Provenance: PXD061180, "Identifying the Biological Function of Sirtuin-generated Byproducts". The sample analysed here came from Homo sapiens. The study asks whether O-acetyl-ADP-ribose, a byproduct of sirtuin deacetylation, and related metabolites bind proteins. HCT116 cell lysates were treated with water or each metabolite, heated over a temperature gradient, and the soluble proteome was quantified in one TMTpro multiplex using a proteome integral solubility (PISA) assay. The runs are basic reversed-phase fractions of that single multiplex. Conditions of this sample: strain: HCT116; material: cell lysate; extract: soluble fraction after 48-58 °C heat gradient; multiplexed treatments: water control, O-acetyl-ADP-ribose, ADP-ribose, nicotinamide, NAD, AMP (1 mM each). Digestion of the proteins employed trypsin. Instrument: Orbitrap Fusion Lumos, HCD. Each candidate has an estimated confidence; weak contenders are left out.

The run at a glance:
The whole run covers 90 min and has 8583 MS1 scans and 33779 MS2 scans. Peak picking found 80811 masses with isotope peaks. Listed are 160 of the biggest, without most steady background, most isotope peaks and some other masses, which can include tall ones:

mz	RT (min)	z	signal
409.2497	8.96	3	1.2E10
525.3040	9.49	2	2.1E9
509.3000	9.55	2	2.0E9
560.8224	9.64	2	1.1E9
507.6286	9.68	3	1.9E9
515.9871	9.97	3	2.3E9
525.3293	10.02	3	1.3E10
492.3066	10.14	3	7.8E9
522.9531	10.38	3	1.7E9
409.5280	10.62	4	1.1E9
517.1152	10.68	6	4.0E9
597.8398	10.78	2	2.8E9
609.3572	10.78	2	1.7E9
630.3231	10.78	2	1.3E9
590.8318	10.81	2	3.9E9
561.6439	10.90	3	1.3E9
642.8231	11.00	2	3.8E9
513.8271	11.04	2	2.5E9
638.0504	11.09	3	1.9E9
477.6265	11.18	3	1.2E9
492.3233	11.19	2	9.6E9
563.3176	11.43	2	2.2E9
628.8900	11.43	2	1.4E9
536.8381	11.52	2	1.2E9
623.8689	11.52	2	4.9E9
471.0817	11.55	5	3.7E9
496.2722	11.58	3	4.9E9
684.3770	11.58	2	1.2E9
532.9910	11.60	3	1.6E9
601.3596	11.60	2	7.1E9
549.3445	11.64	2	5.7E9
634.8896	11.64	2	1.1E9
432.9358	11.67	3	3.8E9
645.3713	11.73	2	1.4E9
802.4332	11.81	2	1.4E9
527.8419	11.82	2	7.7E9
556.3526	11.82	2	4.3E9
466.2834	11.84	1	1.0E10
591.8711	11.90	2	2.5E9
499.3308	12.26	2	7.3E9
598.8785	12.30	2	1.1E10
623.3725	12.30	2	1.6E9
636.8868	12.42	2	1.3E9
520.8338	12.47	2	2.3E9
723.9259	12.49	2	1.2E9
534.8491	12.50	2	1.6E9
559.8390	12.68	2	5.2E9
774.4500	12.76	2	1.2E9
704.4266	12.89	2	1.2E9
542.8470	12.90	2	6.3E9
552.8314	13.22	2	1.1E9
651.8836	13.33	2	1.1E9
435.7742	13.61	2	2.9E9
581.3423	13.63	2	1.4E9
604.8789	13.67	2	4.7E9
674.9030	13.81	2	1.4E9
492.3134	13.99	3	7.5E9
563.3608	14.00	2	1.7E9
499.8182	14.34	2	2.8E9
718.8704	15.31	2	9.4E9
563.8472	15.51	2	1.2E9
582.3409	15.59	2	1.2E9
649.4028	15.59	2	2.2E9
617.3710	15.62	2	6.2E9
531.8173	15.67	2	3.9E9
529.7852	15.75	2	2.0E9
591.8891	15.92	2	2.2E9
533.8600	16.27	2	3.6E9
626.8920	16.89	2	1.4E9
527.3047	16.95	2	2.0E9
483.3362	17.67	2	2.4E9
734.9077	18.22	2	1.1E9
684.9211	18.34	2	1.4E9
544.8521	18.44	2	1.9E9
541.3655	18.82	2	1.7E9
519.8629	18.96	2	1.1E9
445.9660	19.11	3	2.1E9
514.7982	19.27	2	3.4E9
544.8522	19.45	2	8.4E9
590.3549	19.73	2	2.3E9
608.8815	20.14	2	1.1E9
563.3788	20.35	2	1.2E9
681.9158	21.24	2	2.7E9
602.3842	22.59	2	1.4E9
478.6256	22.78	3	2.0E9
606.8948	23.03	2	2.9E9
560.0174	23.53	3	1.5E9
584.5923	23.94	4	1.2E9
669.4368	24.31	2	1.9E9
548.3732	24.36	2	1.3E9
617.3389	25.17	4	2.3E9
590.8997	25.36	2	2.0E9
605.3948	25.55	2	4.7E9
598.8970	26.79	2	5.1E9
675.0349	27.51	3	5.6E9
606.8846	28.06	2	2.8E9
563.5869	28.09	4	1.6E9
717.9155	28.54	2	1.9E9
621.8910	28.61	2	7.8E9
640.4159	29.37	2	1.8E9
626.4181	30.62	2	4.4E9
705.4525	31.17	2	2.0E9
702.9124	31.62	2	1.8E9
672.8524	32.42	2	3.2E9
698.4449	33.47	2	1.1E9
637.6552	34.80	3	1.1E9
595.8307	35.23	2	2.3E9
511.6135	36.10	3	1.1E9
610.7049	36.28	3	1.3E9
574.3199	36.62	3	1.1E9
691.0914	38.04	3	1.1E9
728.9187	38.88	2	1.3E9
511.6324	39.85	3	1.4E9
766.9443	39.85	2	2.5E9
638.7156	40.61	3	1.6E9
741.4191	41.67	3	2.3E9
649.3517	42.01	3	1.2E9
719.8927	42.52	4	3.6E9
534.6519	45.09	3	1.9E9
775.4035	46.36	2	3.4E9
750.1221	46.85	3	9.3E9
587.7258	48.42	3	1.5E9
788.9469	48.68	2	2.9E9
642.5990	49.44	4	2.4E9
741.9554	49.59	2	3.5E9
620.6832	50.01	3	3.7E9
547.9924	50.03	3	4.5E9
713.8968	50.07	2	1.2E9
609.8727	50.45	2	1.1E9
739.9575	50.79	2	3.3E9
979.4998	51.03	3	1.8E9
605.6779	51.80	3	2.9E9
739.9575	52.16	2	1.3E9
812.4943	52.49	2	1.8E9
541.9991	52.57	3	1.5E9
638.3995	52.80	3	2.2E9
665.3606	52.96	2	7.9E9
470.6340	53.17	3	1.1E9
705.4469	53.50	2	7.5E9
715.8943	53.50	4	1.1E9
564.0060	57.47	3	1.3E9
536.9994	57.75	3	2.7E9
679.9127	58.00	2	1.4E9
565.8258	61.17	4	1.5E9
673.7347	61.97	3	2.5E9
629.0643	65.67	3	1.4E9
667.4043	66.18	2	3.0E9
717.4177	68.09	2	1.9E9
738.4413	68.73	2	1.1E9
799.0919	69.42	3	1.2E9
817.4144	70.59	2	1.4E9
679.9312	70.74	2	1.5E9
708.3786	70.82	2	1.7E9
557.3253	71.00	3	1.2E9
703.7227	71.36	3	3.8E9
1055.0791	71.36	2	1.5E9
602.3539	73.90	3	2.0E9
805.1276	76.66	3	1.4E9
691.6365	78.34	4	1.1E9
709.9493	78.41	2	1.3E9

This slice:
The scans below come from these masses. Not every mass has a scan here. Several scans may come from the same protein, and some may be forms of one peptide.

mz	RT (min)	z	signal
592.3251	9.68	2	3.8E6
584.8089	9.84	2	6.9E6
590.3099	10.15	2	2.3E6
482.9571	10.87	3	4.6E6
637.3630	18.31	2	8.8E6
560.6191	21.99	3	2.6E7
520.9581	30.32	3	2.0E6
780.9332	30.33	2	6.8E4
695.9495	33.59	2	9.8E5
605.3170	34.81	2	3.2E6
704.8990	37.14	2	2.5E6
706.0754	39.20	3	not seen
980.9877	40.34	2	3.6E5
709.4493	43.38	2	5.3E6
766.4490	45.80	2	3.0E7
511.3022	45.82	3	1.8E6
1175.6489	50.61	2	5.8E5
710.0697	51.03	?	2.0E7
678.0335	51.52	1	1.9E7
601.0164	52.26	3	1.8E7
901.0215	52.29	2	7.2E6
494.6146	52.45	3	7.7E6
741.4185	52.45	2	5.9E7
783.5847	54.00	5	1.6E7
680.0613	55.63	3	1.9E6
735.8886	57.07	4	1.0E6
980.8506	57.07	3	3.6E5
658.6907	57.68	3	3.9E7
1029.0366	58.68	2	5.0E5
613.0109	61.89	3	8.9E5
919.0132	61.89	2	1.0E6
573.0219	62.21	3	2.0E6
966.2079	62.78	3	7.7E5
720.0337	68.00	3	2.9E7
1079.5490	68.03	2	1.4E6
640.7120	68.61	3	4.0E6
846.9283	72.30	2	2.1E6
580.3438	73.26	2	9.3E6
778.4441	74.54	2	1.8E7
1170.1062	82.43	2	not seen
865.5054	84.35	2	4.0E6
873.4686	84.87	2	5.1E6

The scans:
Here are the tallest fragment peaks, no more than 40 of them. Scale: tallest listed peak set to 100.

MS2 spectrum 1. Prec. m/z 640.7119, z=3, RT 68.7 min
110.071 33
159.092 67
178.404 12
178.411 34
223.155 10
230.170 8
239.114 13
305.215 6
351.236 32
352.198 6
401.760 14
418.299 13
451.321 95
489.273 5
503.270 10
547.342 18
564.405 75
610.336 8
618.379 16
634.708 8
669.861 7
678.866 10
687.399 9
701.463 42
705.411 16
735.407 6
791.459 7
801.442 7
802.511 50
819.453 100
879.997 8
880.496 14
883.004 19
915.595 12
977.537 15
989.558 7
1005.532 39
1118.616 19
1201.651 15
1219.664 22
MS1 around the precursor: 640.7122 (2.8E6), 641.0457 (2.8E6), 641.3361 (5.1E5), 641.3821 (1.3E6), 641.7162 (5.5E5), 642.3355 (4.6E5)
Candidate peptides:
* (tmtpro)-LEASNWLTHIK(tmtpro) (very strong, 99%)
Protein: Myotubularin-related protein 9 (MTMR9, Q96QG7)
Annotated peaks:
- 110.071: imm H
- 159.092: imm W
- 239.114: internal TH
- 305.215: cleaved tag
- 351.236: y3(2+)
- 352.198: internal LTH
- 401.760: y4(2+)
- 418.299: b1
- 451.321: y1
- 547.342: b2
- 564.405: y2
- 618.379: b3
- 634.708: parent-H2O(3+)
- 669.861: b9-H2O(2+)
- 678.866: b9(2+)
- 687.399: y9(2+)
- 701.463: y3
- 705.411: b4
- 735.407: b10(2+)
- 791.459: a5
- 801.442: b5-H2O
- 802.511: y4
- 819.453: b5
- 915.595: y5
- 977.537: a6
- 1005.532: b6
- 1118.616: b7
- 1201.651: b8-H2O
- 1219.664: b8

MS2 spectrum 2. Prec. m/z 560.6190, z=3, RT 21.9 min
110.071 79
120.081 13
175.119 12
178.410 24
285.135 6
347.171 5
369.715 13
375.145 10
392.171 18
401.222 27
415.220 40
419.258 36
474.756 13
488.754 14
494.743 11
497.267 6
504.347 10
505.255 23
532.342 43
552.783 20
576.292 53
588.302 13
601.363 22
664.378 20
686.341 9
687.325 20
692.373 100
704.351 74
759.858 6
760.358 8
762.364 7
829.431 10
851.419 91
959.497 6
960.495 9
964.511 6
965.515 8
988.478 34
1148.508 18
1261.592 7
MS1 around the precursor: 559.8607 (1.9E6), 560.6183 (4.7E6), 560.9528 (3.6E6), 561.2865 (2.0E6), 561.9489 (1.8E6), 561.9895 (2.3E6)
Candidate peptides:
* (tmtpro)-NLC(cam)HFQALGC(cam)R (very strong, 99%)
Protein: Pyrroline-5-carboxylate reductase 3 (PYCR3, Q53H96)
Annotated peaks:
- 110.071: imm H
- 120.081: imm F
- 175.119: y1
- 285.135: internal HF
- 347.171: internal FQA
- 375.145: y3-NH3
- 392.171: y3
- 415.220: b4(2+)
- 419.258: b1
- 488.754: b5(2+)
- 494.743: y8(2+)
- 504.347: a2
- 505.255: y4
- 532.342: b2
- 552.783: b6(2+)
- 576.292: y5
- 588.302: b7(2+)
- 664.378: a3
- 687.325: y6-NH3
- 692.373: b3
- 704.351: y6
- 829.431: b4
- 851.419: y7
- 988.478: y8
- 1148.508: y9
- 1261.592: y10

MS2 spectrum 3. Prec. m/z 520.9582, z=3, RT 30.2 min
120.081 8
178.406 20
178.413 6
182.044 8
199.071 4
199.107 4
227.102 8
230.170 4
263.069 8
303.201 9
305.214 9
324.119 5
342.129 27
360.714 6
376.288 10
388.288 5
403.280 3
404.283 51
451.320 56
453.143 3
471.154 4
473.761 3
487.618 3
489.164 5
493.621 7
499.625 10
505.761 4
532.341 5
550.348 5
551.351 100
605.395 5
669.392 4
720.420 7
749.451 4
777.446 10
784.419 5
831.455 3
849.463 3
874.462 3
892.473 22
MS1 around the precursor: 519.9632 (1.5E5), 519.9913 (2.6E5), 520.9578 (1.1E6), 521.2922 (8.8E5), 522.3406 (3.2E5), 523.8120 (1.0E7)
Candidate peptides:
* (tmtpro)-VFPEDM(ox)AK(tmtpro) (very strong, 99%)
Protein: Mediator of RNA polymerase II transcription subunit 10 (MED10, Q9BTT4)
Annotated peaks:
- 120.081: imm F
- 199.107: internal PE-CO
- 227.102: internal PE
- 263.069: internal DM(ox)
- 305.214: cleaved tag
- 324.119: internal PED-H2O
- 342.129: internal PED
- 376.288: a1
- 404.283: b1
- 451.320: y1
- 473.761: y6-CH4SO(2+)
- 489.164: internal PEDM(ox)
- 499.625: parent-CH4SO(3+)
- 505.761: y6(2+)
- 551.351: b2
- 605.395: y3-CH4SO
- 669.392: y3
- 720.420: y4-CH4SO
- 749.451: a4
- 777.446: b4
- 784.419: y4
- 849.463: y5-CH4SO
- 874.462: b5-H2O
- 892.473: b5

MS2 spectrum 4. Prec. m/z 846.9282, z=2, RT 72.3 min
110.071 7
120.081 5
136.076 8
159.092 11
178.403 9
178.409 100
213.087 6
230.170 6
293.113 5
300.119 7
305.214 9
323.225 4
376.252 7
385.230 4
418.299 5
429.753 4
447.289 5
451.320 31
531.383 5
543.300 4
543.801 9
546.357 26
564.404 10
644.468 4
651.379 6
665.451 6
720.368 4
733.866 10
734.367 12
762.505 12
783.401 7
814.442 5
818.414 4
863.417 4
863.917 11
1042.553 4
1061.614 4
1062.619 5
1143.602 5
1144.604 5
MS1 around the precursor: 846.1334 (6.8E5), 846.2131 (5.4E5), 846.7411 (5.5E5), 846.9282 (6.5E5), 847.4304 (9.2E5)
Candidate peptides: no reliable match

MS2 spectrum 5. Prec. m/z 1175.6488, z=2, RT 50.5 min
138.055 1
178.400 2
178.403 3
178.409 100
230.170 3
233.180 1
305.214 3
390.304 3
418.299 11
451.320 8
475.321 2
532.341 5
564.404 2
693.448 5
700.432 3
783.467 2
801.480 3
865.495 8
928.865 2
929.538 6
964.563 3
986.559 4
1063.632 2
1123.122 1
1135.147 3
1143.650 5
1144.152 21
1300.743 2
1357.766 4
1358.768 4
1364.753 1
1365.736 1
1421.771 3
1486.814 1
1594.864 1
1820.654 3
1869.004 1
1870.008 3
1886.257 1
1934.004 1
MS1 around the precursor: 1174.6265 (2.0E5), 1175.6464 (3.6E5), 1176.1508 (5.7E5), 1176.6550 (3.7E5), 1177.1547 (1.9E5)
Candidate peptides:
* (tmtpro)-IGGPATQGPGM(ox)VVGDELK(tmtpro) (moderate, 75%)
* (tmtpro)-IGGPATQGP(ox)GMVVGDELK(tmtpro) (very weak, 25%)
Protein: Protein transport protein Sec23A (SEC23A, Q15436)
Annotated peaks (first sequence):
- 305.214: cleaved tag
- 390.304: a1
- 418.299: b1
- 451.320: y1
- 475.321: b2
- 532.341: b3
- 564.404: y2
- 693.448: y3
- 700.432: b5
- 783.467: b6-H2O
- 801.480: b6
- 865.495: y5
- 929.538: b7
- 964.563: y6
- 986.559: b8
- 1063.632: y7
- 1143.650: parent-CH4SO(2+)
- 1300.743: y10-CH4SO
- 1357.766: y11-CH4SO
- 1358.768: y11-CH4SO M+1
- 1364.753: y10
- 1421.771: y11
- 1869.004: y17-CH4SO

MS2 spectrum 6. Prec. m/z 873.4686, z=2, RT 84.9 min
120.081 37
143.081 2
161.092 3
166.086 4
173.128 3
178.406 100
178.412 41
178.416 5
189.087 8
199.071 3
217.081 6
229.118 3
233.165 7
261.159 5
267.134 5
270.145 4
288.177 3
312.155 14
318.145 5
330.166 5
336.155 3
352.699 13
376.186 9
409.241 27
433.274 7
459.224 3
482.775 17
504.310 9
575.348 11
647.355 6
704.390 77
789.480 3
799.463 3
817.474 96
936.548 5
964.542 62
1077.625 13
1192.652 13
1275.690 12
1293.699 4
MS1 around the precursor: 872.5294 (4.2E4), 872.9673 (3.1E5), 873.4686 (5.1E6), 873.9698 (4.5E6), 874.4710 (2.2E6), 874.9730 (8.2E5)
Candidate peptides:
* (tmtpro)-QAAELFLDTVSTF (very strong, 99%)
Protein: 26S proteasome non-ATPase regulatory subunit 6 (PSMD6, Q15008)
Annotated peaks:
- 120.081: imm F
- 143.081: internal AA
- 161.092: internal ST-CO
- 166.086: y1
- 189.087: internal ST
- 199.071: internal DT-H2O
- 217.081: internal DT
- 229.118: internal LD
- 233.165: internal LF-CO
- 261.159: internal LF
- 267.134: y2
- 312.155: internal LDT-H2O
- 330.166: internal LDT
- 336.155: y3-H2O
- 376.186: internal FLD
- 433.274: b1
- 504.310: b2
- 575.348: b3
- 704.390: b4
- 789.480: a5
- 799.463: b5-H2O
- 817.474: b5
- 936.548: a6
- 964.542: b6
- 1077.625: b7
- 1192.652: b8
- 1275.690: b9-H2O
- 1293.699: b9

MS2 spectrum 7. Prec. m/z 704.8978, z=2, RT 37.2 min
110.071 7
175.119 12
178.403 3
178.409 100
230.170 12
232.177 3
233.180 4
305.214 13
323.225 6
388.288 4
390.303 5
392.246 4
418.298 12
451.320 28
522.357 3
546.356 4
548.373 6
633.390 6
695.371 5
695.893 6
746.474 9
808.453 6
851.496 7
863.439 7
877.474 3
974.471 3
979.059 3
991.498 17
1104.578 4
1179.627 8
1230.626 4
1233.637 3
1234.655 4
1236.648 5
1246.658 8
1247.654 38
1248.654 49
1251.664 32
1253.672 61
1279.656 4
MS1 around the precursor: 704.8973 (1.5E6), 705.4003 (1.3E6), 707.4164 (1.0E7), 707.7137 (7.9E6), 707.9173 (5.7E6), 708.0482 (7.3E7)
Candidate peptides:
* (tmtpro)-IQSLC(cam)QSLR (very strong, 99%)
Protein: Caspase-8 (CASP8, Q14790)
Annotated peaks:
- 175.119: y1
- 305.214: cleaved tag
- 390.303: a1
- 418.298: b1
- 546.356: b2
- 633.390: b3
- 695.893: parent-H2O(2+)
- 746.474: b4
- 863.439: y7
- 974.471: y8-NH3
- 991.498: y8

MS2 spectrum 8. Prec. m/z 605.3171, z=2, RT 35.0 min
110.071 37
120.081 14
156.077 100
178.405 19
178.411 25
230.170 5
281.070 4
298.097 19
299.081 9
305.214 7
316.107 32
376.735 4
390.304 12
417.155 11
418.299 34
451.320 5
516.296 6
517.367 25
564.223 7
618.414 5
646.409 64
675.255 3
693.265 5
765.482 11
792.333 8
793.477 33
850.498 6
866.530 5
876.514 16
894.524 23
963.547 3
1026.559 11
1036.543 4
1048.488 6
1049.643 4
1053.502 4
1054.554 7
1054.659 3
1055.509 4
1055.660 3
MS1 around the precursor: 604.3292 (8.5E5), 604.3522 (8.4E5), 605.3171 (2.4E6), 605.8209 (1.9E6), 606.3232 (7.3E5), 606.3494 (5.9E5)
Candidate peptides:
* (tmtpro)-IVEFTC(cam)H (very strong, 99%)
Protein: Sodium/potassium-transporting ATPase subunit alpha-1 (ATP1A1, P05023)
Annotated peaks:
- 110.071: imm H
- 120.081: imm F
- 156.077: y1
- 298.097: y2-H2O
- 305.214: cleaved tag
- 316.107: y2
- 390.304: a1
- 417.155: y3
- 418.299: b1
- 517.367: b2
- 564.223: y4
- 618.414: a3
- 646.409: b3
- 675.255: y5-H2O
- 693.265: y5
- 765.482: a4
- 792.333: y6
- 793.477: b4
- 866.530: a5
- 876.514: b5-H2O
- 894.524: b5
- 1026.559: a6
- 1036.543: b6-H2O
- 1054.554: b6

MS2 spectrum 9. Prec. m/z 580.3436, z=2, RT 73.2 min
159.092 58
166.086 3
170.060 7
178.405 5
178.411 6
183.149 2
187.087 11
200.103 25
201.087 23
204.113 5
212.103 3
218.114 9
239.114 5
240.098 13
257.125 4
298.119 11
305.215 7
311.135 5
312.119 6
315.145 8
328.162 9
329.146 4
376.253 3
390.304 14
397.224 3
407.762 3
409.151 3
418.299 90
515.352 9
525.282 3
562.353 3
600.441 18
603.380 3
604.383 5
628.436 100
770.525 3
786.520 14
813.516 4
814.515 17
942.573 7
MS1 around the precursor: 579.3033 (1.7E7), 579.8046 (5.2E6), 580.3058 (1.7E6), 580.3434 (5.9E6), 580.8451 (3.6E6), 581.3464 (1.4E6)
Candidate peptides:
* (tmtpro)-LPLWQQA (strong, 95%)
Protein: BAR/IMD domain-containing adapter protein 2 (BAIAP2, Q9UQB8)
Annotated peaks:
- 159.092: imm W
- 200.103: y2-H2O
- 201.087: y2-NH3
- 218.114: y2
- 257.125: internal QQ
- 305.215: cleaved tag
- 315.145: internal WQ
- 328.162: y3-H2O
- 329.146: y3-NH3
- 390.304: a1
- 397.224: internal PLW
- 418.299: b1
- 515.352: b2
- 525.282: internal PLWQ
- 600.441: a3
- 628.436: b3
- 786.520: a4
- 814.515: b4
- 942.573: b5

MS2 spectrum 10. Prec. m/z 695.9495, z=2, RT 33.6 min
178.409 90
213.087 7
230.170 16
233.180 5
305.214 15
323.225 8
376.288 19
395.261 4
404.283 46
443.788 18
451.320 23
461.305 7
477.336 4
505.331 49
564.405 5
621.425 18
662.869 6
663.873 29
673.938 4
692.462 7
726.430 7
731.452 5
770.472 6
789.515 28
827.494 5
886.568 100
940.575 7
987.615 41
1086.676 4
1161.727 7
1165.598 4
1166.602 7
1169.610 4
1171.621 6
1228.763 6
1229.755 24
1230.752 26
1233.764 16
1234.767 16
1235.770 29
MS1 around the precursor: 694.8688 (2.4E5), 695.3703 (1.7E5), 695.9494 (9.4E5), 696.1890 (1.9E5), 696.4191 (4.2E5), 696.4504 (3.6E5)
Candidate peptides:
* (tmtpro)-VTPPAGLK(tmtpro) (very strong, 99%)
Protein: Titin (TTN, Q8WZ42) (or a close relative)
Annotated peaks:
- 305.214: cleaved tag
- 376.288: a1
- 395.261: y5(2+)
- 404.283: b1
- 443.788: y6(2+)
- 451.320: y1
- 477.336: a2
- 505.331: b2
- 564.405: y2
- 621.425: y3
- 692.462: y4
- 770.472: b5
- 789.515: y5
- 827.494: b6
- 886.568: y6
- 940.575: b7
- 987.615: y7

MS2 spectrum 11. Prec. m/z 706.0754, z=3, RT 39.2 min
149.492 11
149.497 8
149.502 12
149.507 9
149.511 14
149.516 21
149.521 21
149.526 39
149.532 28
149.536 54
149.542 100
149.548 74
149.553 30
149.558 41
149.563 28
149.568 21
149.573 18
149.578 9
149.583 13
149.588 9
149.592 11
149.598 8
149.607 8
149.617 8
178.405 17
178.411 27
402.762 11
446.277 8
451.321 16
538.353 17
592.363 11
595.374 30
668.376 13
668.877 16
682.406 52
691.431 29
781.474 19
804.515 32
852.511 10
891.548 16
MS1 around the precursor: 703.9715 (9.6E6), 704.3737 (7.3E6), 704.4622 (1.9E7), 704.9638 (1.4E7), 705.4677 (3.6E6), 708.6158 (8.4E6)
Candidate peptides:
* (tmtpro)-TVSVLSSGTQAVSGSK(tmtpro) (very strong, 99%)
Protein: Methylosome protein WDR77 (WDR77, Q9BQA1)
Annotated peaks:
- 451.321: y1
- 538.353: y2
- 592.363: b3
- 595.374: y3
- 682.406: y4
- 691.431: b4
- 781.474: y5
- 804.515: b5
- 852.511: y6
- 891.548: b6

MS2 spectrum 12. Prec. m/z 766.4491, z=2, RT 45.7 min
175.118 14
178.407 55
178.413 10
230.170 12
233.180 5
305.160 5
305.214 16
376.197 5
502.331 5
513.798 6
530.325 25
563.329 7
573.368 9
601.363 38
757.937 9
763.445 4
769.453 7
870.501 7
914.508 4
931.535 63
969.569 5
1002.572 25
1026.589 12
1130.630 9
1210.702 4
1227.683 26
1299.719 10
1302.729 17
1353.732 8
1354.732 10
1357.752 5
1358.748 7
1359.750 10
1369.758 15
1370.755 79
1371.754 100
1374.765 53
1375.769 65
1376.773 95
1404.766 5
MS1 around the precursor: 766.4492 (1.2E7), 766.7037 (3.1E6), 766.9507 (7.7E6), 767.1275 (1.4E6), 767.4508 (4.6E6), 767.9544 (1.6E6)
Candidate peptides:
* (tmtpro)-PQAPATVGLAFR (very strong, 99%)
Protein: Elongin-B (ELOB, Q15370)
Annotated peaks:
- 175.118: y1
- 305.160: y2-NH3
- 305.214: cleaved tag
- 376.197: y3-NH3
- 502.331: a2
- 530.325: b2
- 563.329: y5
- 573.368: a3
- 601.363: b3
- 757.937: parent-NH3(2+)
- 763.445: y7
- 769.453: b5
- 870.501: b6
- 914.508: y9-NH3
- 931.535: y9
- 969.569: b7
- 1002.572: y10
- 1026.589: b8
- 1130.630: y11
- 1210.702: b10

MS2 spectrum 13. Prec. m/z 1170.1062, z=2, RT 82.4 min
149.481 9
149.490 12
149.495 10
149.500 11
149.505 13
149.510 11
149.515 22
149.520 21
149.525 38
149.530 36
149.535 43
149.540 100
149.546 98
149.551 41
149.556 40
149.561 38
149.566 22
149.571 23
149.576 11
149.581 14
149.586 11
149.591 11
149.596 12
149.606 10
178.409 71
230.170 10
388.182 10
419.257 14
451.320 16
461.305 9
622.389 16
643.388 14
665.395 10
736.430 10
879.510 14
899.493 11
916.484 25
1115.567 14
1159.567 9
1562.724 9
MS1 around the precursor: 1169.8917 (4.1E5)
Candidate peptides:
* (tmtpro)-GVFGIWSEGADGTDINAVAR (moderate, 75%)
* something unlisted (very weak, 25%)
Protein: Echinoderm microtubule-associated protein-like 2 (EML2, O95834), if the peptide is right
Annotated peaks:
- 461.305: b2
- 643.388: y6
- 665.395: b4
- 916.484: y9
- 1159.567: y12

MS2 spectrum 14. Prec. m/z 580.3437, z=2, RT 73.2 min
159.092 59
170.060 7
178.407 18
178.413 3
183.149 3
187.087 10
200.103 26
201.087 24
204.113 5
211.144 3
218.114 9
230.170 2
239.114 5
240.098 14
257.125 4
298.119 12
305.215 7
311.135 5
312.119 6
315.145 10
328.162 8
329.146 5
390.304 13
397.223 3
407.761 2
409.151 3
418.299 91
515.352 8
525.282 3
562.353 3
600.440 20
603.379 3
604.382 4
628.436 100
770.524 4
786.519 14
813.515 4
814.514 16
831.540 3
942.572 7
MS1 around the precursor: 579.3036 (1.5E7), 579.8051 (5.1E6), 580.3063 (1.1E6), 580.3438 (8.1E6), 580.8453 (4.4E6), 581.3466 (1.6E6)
The same precursor as scan 9 and at about the same time. Recurring here: that scan's b1, b2, b3, b4, b5 and y2.
Candidate peptides:
* (tmtpro)-LPLWQQA (strong, 95%)
Protein: BAR/IMD domain-containing adapter protein 2 (BAIAP2, Q9UQB8)
Annotated peaks:
- 159.092: imm W
- 183.149: internal PL-CO
- 200.103: y2-H2O
- 201.087: y2-NH3
- 211.144: internal PL
- 218.114: y2
- 257.125: internal QQ
- 305.215: cleaved tag
- 315.145: internal WQ
- 328.162: y3-H2O
- 329.146: y3-NH3
- 390.304: a1
- 397.223: internal PLW
- 418.299: b1
- 515.352: b2
- 525.282: internal PLWQ
- 600.440: a3
- 628.436: b3
- 786.519: a4
- 814.514: b4
- 942.572: b5

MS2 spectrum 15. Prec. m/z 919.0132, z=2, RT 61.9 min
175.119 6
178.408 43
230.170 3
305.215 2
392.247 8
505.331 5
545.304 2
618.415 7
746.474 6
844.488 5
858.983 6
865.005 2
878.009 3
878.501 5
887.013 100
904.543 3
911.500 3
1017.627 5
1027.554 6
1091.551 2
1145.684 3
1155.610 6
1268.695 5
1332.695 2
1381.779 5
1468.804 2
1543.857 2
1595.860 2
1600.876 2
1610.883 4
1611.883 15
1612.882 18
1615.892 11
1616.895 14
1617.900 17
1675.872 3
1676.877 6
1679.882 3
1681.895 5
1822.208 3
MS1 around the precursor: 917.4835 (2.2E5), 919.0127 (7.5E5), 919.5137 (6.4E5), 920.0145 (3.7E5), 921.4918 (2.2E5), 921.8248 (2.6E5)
Candidate peptides:
* (tmtpro)-SLLQGTIQM(ox)IQER (strong, 90%)
Protein: Cell surface hyaluronidase CEMIP2 (CEMIP2, Q9UHN6)
Annotated peaks:
- 175.119: y1
- 305.215: cleaved tag
- 392.247: b1
- 505.331: b2
- 545.304: y4
- 618.415: b3
- 746.474: b4
- 887.013: parent-CH4SO(2+)
- 904.543: b6
- 1017.627: b7
- 1027.554: y9-CH4SO
- 1091.551: y9
- 1145.684: b8
- 1155.610: y10-CH4SO
- 1268.695: y11-CH4SO
- 1332.695: y11
- 1381.779: y12-CH4SO

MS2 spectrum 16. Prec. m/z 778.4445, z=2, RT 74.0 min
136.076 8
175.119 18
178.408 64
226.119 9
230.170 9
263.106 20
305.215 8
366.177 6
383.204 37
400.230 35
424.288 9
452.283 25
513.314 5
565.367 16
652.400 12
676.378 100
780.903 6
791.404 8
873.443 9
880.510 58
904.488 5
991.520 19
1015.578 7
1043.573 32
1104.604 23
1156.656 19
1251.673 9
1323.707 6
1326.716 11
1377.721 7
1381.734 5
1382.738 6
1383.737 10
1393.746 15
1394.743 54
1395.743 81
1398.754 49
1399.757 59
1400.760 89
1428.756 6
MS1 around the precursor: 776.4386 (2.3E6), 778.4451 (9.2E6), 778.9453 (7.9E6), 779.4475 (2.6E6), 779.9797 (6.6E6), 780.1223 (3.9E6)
Candidate peptides:
* (tmtpro)-FLSLDYIPQR (very strong, 99%)
Protein: Caspase-8 (CASP8, Q14790)
Annotated peaks:
- 136.076: imm Y
- 175.119: y1
- 226.119: internal PQ
- 305.215: cleaved tag
- 383.204: y3-NH3
- 400.230: y3
- 424.288: a1
- 452.283: b1
- 513.314: y4
- 565.367: b2
- 652.400: b3
- 676.378: y5
- 791.404: y6
- 880.510: b5
- 904.488: y7
- 991.520: y8
- 1015.578: a6
- 1043.573: b6
- 1104.604: y9
- 1156.656: b7

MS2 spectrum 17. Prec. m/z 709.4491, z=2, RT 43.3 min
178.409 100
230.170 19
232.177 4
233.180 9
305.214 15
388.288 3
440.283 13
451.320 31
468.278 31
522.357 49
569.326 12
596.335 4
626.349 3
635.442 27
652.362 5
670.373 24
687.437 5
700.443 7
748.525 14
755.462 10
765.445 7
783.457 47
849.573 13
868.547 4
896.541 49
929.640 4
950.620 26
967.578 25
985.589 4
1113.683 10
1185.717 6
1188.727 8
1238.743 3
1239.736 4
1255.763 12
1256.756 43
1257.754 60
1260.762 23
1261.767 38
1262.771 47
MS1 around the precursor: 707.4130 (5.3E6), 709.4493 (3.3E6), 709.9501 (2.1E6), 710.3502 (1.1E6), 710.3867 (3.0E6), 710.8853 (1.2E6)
Candidate peptides:
* (tmtpro)-YTTLIAK(tmtpro) (very strong, 99%)
Protein: Testin (TES, Q9UGI8)
Annotated peaks:
- 305.214: cleaved tag
- 440.283: a1
- 451.320: y1
- 468.278: b1
- 522.357: y2
- 569.326: b2
- 635.442: y3
- 652.362: b3-H2O
- 670.373: b3
- 700.443: parent-H2O(2+)
- 748.525: y4
- 755.462: a4
- 765.445: b4-H2O
- 783.457: b4
- 849.573: y5
- 868.547: a5
- 896.541: b5
- 950.620: y6
- 967.578: b6

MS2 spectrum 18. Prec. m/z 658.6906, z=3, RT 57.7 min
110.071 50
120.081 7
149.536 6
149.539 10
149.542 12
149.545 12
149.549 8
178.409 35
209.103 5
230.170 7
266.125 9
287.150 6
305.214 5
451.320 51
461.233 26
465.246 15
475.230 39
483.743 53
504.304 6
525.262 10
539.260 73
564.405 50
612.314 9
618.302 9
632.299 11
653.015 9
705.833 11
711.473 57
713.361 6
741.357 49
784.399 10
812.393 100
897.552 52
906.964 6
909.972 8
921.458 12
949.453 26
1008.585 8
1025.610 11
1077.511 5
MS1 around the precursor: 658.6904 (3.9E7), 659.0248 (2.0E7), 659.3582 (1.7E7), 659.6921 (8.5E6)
Candidate peptides:
* (tmtpro)-C(cam)FEAHQWFLK(tmtpro) (very strong, 99%)
Protein: Protein PML (PML, P29590)
Annotated peaks:
- 110.071: imm H
- 120.081: imm F
- 209.103: internal AH
- 266.125: internal HQ
- 305.214: cleaved tag
- 451.320: y1
- 465.246: b1
- 475.230: b5(2+)
- 539.260: b6(2+)
- 564.405: y2
- 612.314: b2
- 632.299: b7(2+)
- 653.015: parent-NH3(3+)
- 705.833: b8(2+)
- 711.473: y3
- 713.361: a3
- 741.357: b3
- 784.399: a4
- 812.393: b4
- 897.552: y4
- 921.458: a5
- 949.453: b5
- 1008.585: y5-NH3
- 1025.610: y5
- 1077.511: b6

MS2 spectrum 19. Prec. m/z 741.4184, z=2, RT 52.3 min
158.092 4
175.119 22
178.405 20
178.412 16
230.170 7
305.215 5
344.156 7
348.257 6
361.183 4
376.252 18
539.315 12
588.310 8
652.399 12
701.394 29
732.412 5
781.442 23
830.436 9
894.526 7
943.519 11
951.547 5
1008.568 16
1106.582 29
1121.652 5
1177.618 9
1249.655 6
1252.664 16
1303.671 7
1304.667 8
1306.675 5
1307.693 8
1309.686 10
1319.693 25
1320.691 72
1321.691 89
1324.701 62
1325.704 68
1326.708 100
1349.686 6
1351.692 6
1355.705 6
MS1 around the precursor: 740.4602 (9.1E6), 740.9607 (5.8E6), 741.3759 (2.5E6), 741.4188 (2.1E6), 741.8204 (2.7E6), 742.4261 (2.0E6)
Candidate peptides:
* (tmtpro)-AYLELGGLGER (very strong, 99%)
Protein: Sodium/potassium-transporting ATPase subunit alpha-1 (ATP1A1, P05023) (or a close relative)
Annotated peaks:
- 158.092: y1-NH3
- 175.119: y1
- 305.215: cleaved tag
- 344.156: y3-NH3
- 348.257: a1
- 361.183: y3
- 376.252: b1
- 539.315: b2
- 588.310: y6
- 652.399: b3
- 701.394: y7
- 732.412: parent-H2O(2+)
- 781.442: b4
- 830.436: y8
- 894.526: b5
- 943.519: y9
- 951.547: b6
- 1008.568: b7
- 1106.582: y10
- 1121.652: b8

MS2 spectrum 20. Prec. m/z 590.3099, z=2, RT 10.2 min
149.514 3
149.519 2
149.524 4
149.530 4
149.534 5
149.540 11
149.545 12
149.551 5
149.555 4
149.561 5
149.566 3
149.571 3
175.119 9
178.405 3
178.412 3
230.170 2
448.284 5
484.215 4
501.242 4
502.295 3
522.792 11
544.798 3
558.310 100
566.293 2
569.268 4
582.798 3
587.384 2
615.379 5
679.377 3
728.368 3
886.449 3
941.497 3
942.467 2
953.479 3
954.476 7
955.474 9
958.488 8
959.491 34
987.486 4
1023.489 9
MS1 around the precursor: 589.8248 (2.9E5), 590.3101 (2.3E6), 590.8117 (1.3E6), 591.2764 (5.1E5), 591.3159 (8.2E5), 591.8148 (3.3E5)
Candidate peptides:
* (tmtpro)-M(ox)NIPGGDR (moderate, 70%)
* something unlisted (very weak, 30%)
Protein: Testin (TES, Q9UGI8), if the peptide is right
Annotated peaks:
- 175.119: y1
- 484.215: y5-NH3
- 501.242: y5
- 502.295: b2-CH4SO
- 558.310: parent-CH4SO(2+)
- 566.293: b2
- 615.379: b3-CH4SO
- 679.377: b3
- 728.368: y7
- 941.497: b7-CH4SO
- 987.486: b7-H2O

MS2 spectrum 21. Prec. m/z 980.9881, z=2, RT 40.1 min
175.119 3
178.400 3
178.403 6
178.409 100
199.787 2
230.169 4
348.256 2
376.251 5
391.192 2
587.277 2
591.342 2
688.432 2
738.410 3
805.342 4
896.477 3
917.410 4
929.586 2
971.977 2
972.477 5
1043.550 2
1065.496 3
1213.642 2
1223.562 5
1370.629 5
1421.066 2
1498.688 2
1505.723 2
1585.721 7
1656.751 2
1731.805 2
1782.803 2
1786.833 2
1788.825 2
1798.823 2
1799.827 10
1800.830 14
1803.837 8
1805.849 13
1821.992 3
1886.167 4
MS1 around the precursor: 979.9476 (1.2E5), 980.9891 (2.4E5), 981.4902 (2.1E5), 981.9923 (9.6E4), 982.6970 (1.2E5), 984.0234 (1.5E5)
Candidate peptides:
* (tmtpro)-ASQFGTFLGNNESER (very strong, 99%)
Protein: Myotubularin-related protein 9 (MTMR9, Q96QG7)
Annotated peaks:
- 175.119: y1
- 348.256: a1
- 376.251: b1
- 391.192: y3
- 591.342: b3
- 738.410: b4
- 805.342: y7
- 896.477: b6
- 971.977: parent-H2O(2+)
- 972.477: parent-NH3(2+)
- 1043.550: b7
- 1065.496: y9
- 1213.642: b9
- 1223.562: y11
- 1370.629: y12
- 1498.688: y13
- 1585.721: y14

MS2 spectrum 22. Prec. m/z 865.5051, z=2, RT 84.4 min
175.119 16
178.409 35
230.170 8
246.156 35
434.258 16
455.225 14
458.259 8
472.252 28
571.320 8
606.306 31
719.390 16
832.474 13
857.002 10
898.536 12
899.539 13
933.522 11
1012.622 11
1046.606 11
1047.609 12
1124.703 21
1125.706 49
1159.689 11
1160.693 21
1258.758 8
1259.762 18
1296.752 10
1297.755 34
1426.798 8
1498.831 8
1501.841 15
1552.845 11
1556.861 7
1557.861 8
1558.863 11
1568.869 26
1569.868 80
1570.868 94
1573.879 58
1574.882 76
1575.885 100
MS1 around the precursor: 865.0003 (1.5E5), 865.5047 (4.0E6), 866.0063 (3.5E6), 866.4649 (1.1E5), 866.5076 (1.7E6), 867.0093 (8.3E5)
Candidate peptides:
* (tmtpro)-EGDLITLLVPEAR (very strong, 99%)
Protein: BAR/IMD domain-containing adapter protein 2 (BAIAP2, Q9UQB8)
Annotated peaks:
- 175.119: y1
- 246.156: y2
- 434.258: b1
- 455.225: y4-NH3
- 472.252: y4
- 571.320: y5
- 606.306: b3
- 719.390: b4
- 832.474: b5
- 898.536: y8
- 899.539: y8 M+1
- 933.522: b6
- 1046.606: b7
- 1047.609: b7 M+1
- 1124.703: y10
- 1159.689: b8
- 1258.758: b9
- 1296.752: y12

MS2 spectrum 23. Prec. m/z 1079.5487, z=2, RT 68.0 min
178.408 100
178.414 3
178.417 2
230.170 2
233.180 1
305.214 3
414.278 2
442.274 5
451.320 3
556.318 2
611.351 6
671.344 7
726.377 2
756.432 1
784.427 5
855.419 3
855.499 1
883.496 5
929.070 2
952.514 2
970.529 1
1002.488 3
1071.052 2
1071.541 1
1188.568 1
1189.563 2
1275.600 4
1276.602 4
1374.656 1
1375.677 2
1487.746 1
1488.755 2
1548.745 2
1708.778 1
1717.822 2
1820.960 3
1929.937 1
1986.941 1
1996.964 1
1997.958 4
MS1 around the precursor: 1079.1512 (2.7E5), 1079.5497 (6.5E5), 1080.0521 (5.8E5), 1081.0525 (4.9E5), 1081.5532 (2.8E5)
Candidate peptides:
* (tmtpro)-HNDLVSWFEDC(cam)K(tmtpro) (very strong, 99%)
Protein: RNA ligase 1 (RLIG1, Q8N999)
Annotated peaks:
- 305.214: cleaved tag
- 414.278: a1
- 442.274: b1
- 451.320: y1
- 556.318: b2
- 611.351: y2
- 671.344: b3
- 726.377: y3
- 756.432: a4
- 784.427: b4
- 855.419: y4
- 855.499: a5
- 883.496: b5
- 952.514: b6-H2O
- 970.529: b6
- 1002.488: y5
- 1188.568: y6
- 1189.563: y6 M+1
- 1275.600: y7
- 1276.602: y7 M+1
- 1374.656: y8
- 1487.746: y9
- 1488.755: y9 M+1

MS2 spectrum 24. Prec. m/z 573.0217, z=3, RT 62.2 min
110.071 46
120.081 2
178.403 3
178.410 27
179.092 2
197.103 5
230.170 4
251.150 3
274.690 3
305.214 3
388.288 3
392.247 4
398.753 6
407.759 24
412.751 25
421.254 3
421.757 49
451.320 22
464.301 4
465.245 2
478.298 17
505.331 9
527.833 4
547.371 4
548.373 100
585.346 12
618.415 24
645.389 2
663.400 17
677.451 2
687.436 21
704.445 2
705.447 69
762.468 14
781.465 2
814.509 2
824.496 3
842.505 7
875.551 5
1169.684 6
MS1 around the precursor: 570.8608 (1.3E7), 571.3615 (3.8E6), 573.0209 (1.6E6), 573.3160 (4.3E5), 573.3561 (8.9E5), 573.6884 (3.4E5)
Candidate peptides:
* (tmtpro)-SK(tmtpro)MVDPK(tmtpro) (very strong, 99%)
Protein: NPC1-like intracellular cholesterol transporter 1 (NPC1L1, Q9UHC9)
Annotated peaks:
- 274.690: y2(2+)
- 305.214: cleaved tag
- 392.247: b1
- 451.320: y1
- 478.298: b3(2+)
- 527.833: b4(2+)
- 548.373: y2
- 585.346: b5(2+)
- 645.389: y3-H2O
- 663.400: y3
- 762.468: y4
- 1169.684: b5

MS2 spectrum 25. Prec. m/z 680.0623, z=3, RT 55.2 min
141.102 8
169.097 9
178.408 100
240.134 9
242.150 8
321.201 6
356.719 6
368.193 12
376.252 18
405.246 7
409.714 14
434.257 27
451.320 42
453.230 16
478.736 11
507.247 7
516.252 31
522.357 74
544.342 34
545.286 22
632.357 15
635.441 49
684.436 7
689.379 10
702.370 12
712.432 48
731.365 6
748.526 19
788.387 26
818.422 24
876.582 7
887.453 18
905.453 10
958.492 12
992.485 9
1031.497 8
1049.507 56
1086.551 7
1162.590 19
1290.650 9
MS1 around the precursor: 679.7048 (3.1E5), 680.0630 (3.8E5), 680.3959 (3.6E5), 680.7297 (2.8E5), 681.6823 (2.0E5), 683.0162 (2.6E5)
Candidate peptides:
* (tmtpro)-EPTGESSGLQLLAK(tmtpro) (very strong, 99%)
Protein: Cell surface hyaluronidase CEMIP2 (CEMIP2, Q9UHN6)
Annotated peaks:
- 242.150: internal LQ
- 434.257: b1
- 451.320: y1
- 522.357: y2
- 632.357: b3
- 635.441: y3
- 689.379: b4
- 748.526: y4
- 818.422: b5
- 876.582: y5
- 905.453: b6
- 992.485: b7
- 1031.497: b8-H2O
- 1049.507: b8
- 1162.590: b9
- 1290.650: b10

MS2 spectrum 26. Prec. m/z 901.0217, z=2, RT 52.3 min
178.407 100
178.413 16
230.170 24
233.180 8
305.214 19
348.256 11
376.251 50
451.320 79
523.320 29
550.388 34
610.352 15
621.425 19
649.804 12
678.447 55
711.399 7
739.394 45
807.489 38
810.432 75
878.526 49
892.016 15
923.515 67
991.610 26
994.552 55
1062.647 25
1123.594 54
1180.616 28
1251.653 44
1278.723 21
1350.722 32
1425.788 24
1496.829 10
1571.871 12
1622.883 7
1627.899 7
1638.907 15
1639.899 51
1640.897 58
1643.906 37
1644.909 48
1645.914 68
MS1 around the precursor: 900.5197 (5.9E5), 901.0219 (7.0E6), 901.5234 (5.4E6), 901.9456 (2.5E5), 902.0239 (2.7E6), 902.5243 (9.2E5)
Candidate peptides:
* (tmtpro)-AFSEALAEGAVK(tmtpro) (very strong, 99%)
Protein: Pyrroline-5-carboxylate reductase 3 (PYCR3, Q53H96)
Annotated peaks:
- 305.214: cleaved tag
- 348.256: a1
- 376.251: b1
- 451.320: y1
- 523.320: b2
- 550.388: y2
- 610.352: b3
- 621.425: y3
- 678.447: y4
- 711.399: a4
- 739.394: b4
- 807.489: y5
- 810.432: b5
- 878.526: y6
- 892.016: parent-H2O(2+)
- 923.515: b6
- 991.610: y7
- 994.552: b7
- 1062.647: y8
- 1123.594: b8
- 1180.616: b9
- 1251.653: b10
- 1278.723: y10
- 1350.722: b11
- 1425.788: y11

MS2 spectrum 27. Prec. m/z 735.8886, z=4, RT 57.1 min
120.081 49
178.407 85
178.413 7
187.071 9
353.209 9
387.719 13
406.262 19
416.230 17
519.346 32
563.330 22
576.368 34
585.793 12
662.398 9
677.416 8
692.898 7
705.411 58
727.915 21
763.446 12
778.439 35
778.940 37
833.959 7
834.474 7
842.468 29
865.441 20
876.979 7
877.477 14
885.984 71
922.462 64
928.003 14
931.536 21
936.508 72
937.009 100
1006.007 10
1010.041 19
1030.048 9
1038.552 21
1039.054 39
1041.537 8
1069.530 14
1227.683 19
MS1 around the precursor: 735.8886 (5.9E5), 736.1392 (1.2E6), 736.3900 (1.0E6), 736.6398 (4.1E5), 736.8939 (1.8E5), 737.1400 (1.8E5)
Against scan 12, the neutral mass is about 1408.64 Da heavier. Recurring here: that scan's y5, y7 and y9.
Candidate peptides:
* (tmtpro)-TLGEC(cam)GFTSQTARPQAPATVGLAFR (very strong, 99%)
Protein: Elongin-B (ELOB, Q15370)
Annotated peaks:
- 120.081: imm F
- 187.071: internal GE
- 406.262: b1
- 519.346: b2
- 563.330: y5
- 576.368: b3
- 662.398: y6
- 677.416: a4
- 705.411: b4
- 727.915: y14(2+)
- 763.446: y7
- 778.439: y15(2+)
- 778.940: y15(2+) M+1
- 833.959: y16-NH3(2+)
- 842.468: y16(2+)
- 865.441: b5
- 876.979: y17-H2O(2+)
- 877.477: y17-NH3(2+)
- 885.984: y17(2+)
- 922.462: b6
- 928.003: y18-NH3(2+)
- 931.536: y9
- 936.508: y18(2+)
- 937.009: y18(2+) M+1
- 1010.041: y19(2+)
- 1030.048: y20-NH3(2+)
- 1038.552: y20(2+)
- 1039.054: y20(2+) M+1
- 1041.537: a7
- 1069.530: b7
- 1227.683: y12

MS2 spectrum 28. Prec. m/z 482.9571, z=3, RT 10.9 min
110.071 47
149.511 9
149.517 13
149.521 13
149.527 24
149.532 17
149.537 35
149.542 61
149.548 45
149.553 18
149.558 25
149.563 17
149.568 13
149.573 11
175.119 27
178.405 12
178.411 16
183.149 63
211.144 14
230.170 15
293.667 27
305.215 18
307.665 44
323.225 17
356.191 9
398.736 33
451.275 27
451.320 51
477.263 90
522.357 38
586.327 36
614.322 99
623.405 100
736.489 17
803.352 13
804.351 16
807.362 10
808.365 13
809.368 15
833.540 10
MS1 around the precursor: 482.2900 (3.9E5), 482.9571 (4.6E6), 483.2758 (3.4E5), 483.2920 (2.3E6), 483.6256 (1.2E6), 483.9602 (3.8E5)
Candidate peptides:
* (tmtpro)-GDHPITAK(tmtpro) (very strong, 99%)
Protein: Sodium/potassium-transporting ATPase subunit alpha-1 (ATP1A1, P05023) (or a close relative)
Annotated peaks:
- 110.071: imm H
- 183.149: internal PI-CO
- 211.144: internal PI
- 305.215: cleaved tag
- 307.665: b3(2+)
- 356.191: b4(2+)
- 451.320: y1
- 477.263: b2
- 522.357: y2
- 586.327: a3
- 614.322: b3
- 623.405: y3
- 736.489: y4
- 833.540: y5

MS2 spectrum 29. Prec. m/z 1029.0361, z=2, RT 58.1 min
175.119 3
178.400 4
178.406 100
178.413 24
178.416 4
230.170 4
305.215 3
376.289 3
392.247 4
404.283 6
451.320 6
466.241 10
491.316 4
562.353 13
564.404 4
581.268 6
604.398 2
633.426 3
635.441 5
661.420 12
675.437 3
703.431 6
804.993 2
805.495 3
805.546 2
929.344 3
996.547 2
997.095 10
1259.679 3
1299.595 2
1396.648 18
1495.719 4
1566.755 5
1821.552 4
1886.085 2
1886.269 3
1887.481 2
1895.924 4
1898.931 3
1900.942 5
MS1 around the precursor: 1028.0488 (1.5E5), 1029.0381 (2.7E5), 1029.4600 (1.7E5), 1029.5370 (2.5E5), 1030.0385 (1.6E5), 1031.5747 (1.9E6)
Candidate peptides:
* (tmtpro)-SVAVPAFSQGLDDYGAR (very strong, 99%)
Protein: BAR/IMD domain-containing adapter protein 2 (BAIAP2, Q9UQB8)
Annotated peaks:
- 175.119: y1
- 305.215: cleaved tag
- 392.247: b1
- 466.241: y4
- 491.316: b2
- 562.353: b3
- 581.268: y5
- 633.426: a4
- 661.420: b4
- 1299.595: y12
- 1396.648: y13
- 1495.719: y14
- 1566.755: y15

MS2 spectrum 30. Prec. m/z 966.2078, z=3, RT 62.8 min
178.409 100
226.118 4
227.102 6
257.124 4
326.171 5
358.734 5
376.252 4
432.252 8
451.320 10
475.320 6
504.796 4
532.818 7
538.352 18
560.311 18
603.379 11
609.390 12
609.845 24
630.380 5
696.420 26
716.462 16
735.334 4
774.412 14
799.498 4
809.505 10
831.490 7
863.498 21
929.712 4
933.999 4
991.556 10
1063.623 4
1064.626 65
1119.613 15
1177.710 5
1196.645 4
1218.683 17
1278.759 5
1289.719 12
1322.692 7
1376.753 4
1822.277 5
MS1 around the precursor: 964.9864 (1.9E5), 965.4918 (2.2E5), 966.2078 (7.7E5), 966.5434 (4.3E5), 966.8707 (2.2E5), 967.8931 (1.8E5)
Candidate peptides:
* (tmtpro)-AVQLM(ox)QQVASNGATLPSALSASK(tmtpro) (very strong, 99%)
Protein: BAR/IMD domain-containing adapter protein 2 (BAIAP2, Q9UQB8)
Annotated peaks:
- 257.124: internal QQ
- 376.252: b1
- 451.320: y1
- 475.320: b2
- 532.818: y8(2+)
- 538.352: y2
- 603.379: b3
- 609.390: y3
- 696.420: y4
- 716.462: b4
- 799.498: b5-CH4SO
- 809.505: y5
- 863.498: b5
- 991.556: b6
- 1064.626: y8
- 1119.613: b7
- 1177.710: y9
- 1218.683: b8
- 1278.759: y10
- 1289.719: b9
- 1376.753: b10

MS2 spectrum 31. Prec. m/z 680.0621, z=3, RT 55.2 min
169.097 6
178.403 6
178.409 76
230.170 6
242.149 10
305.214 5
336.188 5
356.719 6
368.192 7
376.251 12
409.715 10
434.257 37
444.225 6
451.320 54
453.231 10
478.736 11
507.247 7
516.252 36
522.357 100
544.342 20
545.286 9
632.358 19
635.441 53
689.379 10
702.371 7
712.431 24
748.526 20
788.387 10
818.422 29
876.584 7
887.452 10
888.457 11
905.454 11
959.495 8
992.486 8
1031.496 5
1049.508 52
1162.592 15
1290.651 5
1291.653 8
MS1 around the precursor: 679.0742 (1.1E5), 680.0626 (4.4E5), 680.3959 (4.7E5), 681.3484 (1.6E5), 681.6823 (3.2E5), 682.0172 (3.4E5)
Same precursor as scan 25 and at about the same time. Recurring here: that scan's b8, b9, b10, y1, y2, y3, y4 and y5.
Candidate peptides:
* (tmtpro)-EPTGESSGLQLLAK(tmtpro) (very strong, 99%)
Protein: Cell surface hyaluronidase CEMIP2 (CEMIP2, Q9UHN6)
Annotated peaks:
- 242.149: internal LQ
- 305.214: cleaved tag
- 434.257: b1
- 451.320: y1
- 522.357: y2
- 632.358: b3
- 635.441: y3
- 689.379: b4
- 748.526: y4
- 818.422: b5
- 876.584: y5
- 905.454: b6
- 992.486: b7
- 1031.496: b8-H2O
- 1049.508: b8
- 1162.592: b9
- 1290.651: b10

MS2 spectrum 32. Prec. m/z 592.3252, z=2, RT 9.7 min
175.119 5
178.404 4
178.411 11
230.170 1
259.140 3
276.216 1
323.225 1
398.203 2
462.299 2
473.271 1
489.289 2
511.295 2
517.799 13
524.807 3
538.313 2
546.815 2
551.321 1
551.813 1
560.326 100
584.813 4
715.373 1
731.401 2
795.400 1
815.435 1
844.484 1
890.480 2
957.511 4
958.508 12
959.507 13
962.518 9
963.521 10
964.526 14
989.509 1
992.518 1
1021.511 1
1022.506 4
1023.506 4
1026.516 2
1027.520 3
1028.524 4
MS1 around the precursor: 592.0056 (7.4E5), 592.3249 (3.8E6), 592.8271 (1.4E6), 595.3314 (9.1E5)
Candidate peptides:
* (tmtpro)-M(ox)QNTLTR (moderate, 65%)
* something unlisted (very weak, 35%)
Protein: Ethylmalonyl-CoA decarboxylase (ECHDC1, Q9NTX5), if the peptide is right
Annotated peaks:
- 175.119: y1
- 259.140: y2-NH3
- 473.271: y4-NH3
- 560.326: parent-CH4SO(2+)
- 715.373: y6-NH3
- 731.401: b4-CH4SO
- 795.400: b4
- 844.484: b5-CH4SO
- 890.480: b5-H2O
- 992.518: b6-NH3

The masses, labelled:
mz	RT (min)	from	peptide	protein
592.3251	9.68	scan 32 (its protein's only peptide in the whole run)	(tmtpro)-M(ox)QNTLTR (uncertain)	ECHDC1, if the peptide is right (rests on one peptide)
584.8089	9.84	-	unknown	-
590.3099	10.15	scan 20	(tmtpro)-M(ox)NIPGGDR (uncertain)	TES, if the peptide is right
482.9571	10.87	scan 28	(tmtpro)-GDHPITAK(tmtpro)	ATP1A1 (or a close relative)
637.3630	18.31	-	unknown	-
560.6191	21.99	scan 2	(tmtpro)-NLC(cam)HFQALGC(cam)R	PYCR3
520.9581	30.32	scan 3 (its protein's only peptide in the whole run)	(tmtpro)-VFPEDM(ox)AK(tmtpro)	MED10 (rests on one peptide)
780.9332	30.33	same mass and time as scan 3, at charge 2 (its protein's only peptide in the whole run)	(tmtpro)-VFPEDM(ox)AK(tmtpro)	MED10 (rests on one peptide)
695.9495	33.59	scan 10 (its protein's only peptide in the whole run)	(tmtpro)-VTPPAGLK(tmtpro)	TTN (or a close relative) (rests on one peptide)
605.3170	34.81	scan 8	(tmtpro)-IVEFTC(cam)H	ATP1A1
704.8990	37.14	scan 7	(tmtpro)-IQSLC(cam)QSLR	CASP8
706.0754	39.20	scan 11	(tmtpro)-TVSVLSSGTQAVSGSK(tmtpro)	WDR77
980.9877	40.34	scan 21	(tmtpro)-ASQFGTFLGNNESER	MTMR9
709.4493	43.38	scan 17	(tmtpro)-YTTLIAK(tmtpro)	TES
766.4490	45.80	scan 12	(tmtpro)-PQAPATVGLAFR	ELOB
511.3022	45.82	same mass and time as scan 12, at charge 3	(tmtpro)-PQAPATVGLAFR	ELOB
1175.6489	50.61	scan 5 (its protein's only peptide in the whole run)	(tmtpro)-IGGPATQGPGM(ox)VVGDELK(tmtpro) (site uncertain)	SEC23A (rests on one peptide)
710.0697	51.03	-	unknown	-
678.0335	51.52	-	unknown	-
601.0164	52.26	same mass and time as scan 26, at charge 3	(tmtpro)-AFSEALAEGAVK(tmtpro)	PYCR3
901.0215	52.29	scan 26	(tmtpro)-AFSEALAEGAVK(tmtpro)	PYCR3
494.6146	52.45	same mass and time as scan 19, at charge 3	(tmtpro)-AYLELGGLGER	ATP1A1 (or a close relative)
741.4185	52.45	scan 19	(tmtpro)-AYLELGGLGER	ATP1A1 (or a close relative)
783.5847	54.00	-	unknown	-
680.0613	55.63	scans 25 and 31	(tmtpro)-EPTGESSGLQLLAK(tmtpro)	CEMIP2
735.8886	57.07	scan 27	(tmtpro)-TLGEC(cam)GFTSQTARPQAPATVGLAFR	ELOB
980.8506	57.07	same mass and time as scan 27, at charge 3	(tmtpro)-TLGEC(cam)GFTSQTARPQAPATVGLAFR	ELOB
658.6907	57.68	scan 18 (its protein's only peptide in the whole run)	(tmtpro)-C(cam)FEAHQWFLK(tmtpro)	PML (rests on one peptide)
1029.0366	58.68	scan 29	(tmtpro)-SVAVPAFSQGLDDYGAR	BAIAP2
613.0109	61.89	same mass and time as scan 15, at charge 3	(tmtpro)-SLLQGTIQM(ox)IQER	CEMIP2
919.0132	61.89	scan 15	(tmtpro)-SLLQGTIQM(ox)IQER	CEMIP2
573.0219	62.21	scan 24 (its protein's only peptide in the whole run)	(tmtpro)-SK(tmtpro)MVDPK(tmtpro)	NPC1L1 (rests on one peptide)
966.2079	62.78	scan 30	(tmtpro)-AVQLM(ox)QQVASNGATLPSALSASK(tmtpro)	BAIAP2
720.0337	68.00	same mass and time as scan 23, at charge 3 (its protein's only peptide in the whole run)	(tmtpro)-HNDLVSWFEDC(cam)K(tmtpro)	RLIG1 (rests on one peptide)
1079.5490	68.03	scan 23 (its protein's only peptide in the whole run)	(tmtpro)-HNDLVSWFEDC(cam)K(tmtpro)	RLIG1 (rests on one peptide)
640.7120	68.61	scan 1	(tmtpro)-LEASNWLTHIK(tmtpro)	MTMR9
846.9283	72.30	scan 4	unknown	-
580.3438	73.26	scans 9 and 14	(tmtpro)-LPLWQQA	BAIAP2
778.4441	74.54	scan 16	(tmtpro)-FLSLDYIPQR	CASP8
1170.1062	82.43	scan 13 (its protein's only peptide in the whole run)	(tmtpro)-GVFGIWSEGADGTDINAVAR (uncertain)	EML2, if the peptide is right (rests on one peptide)
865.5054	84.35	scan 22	(tmtpro)-EGDLITLLVPEAR	BAIAP2
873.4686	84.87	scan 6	(tmtpro)-QAAELFLDTVSTF	PSMD6

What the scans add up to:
- Scans 1 and 21: 2 peptides of Myotubularin-related protein 9 (MTMR9, Q96QG7). These scans cover residues 299-309 and 431-445 of its 549 residues.
- Scans 2 and 26: 2 peptides of Pyrroline-5-carboxylate reductase 3 (PYCR3, Q53H96). These scans cover residues 47-57 and 186-197 of its 274 residues.
- Scans 7 and 16: 2 peptides of Caspase-8 (CASP8, Q14790). These scans cover residues 24-33 and 422-430 of its 479 residues.
- Scans 8, 19 and 28: 3 peptides of Sodium/potassium-transporting ATPase subunit alpha-1 (ATP1A1, P05023). These scans cover residues 541-551, 618-625 and 913-919 of its 1023 residues. 2 of the peptides could also come from a close relative.
- Scans 9, 14, 22, 29 and 30: 4 peptides of BAR/IMD domain-containing adapter protein 2 (BAIAP2, Q9UQB8). These scans cover residues 223-229, 240-262, 398-410 and 492-508 of its 552 residues.
- Scans 12 and 27: 2 peptides of Elongin-B (ELOB, Q15370). These scans cover residues 56-80 of its 118 residues.
- Scans 15, 25 and 31: 2 peptides of Cell surface hyaluronidase CEMIP2 (CEMIP2, Q9UHN6). These scans cover residues 321-333 and 694-707 of its 1383 residues.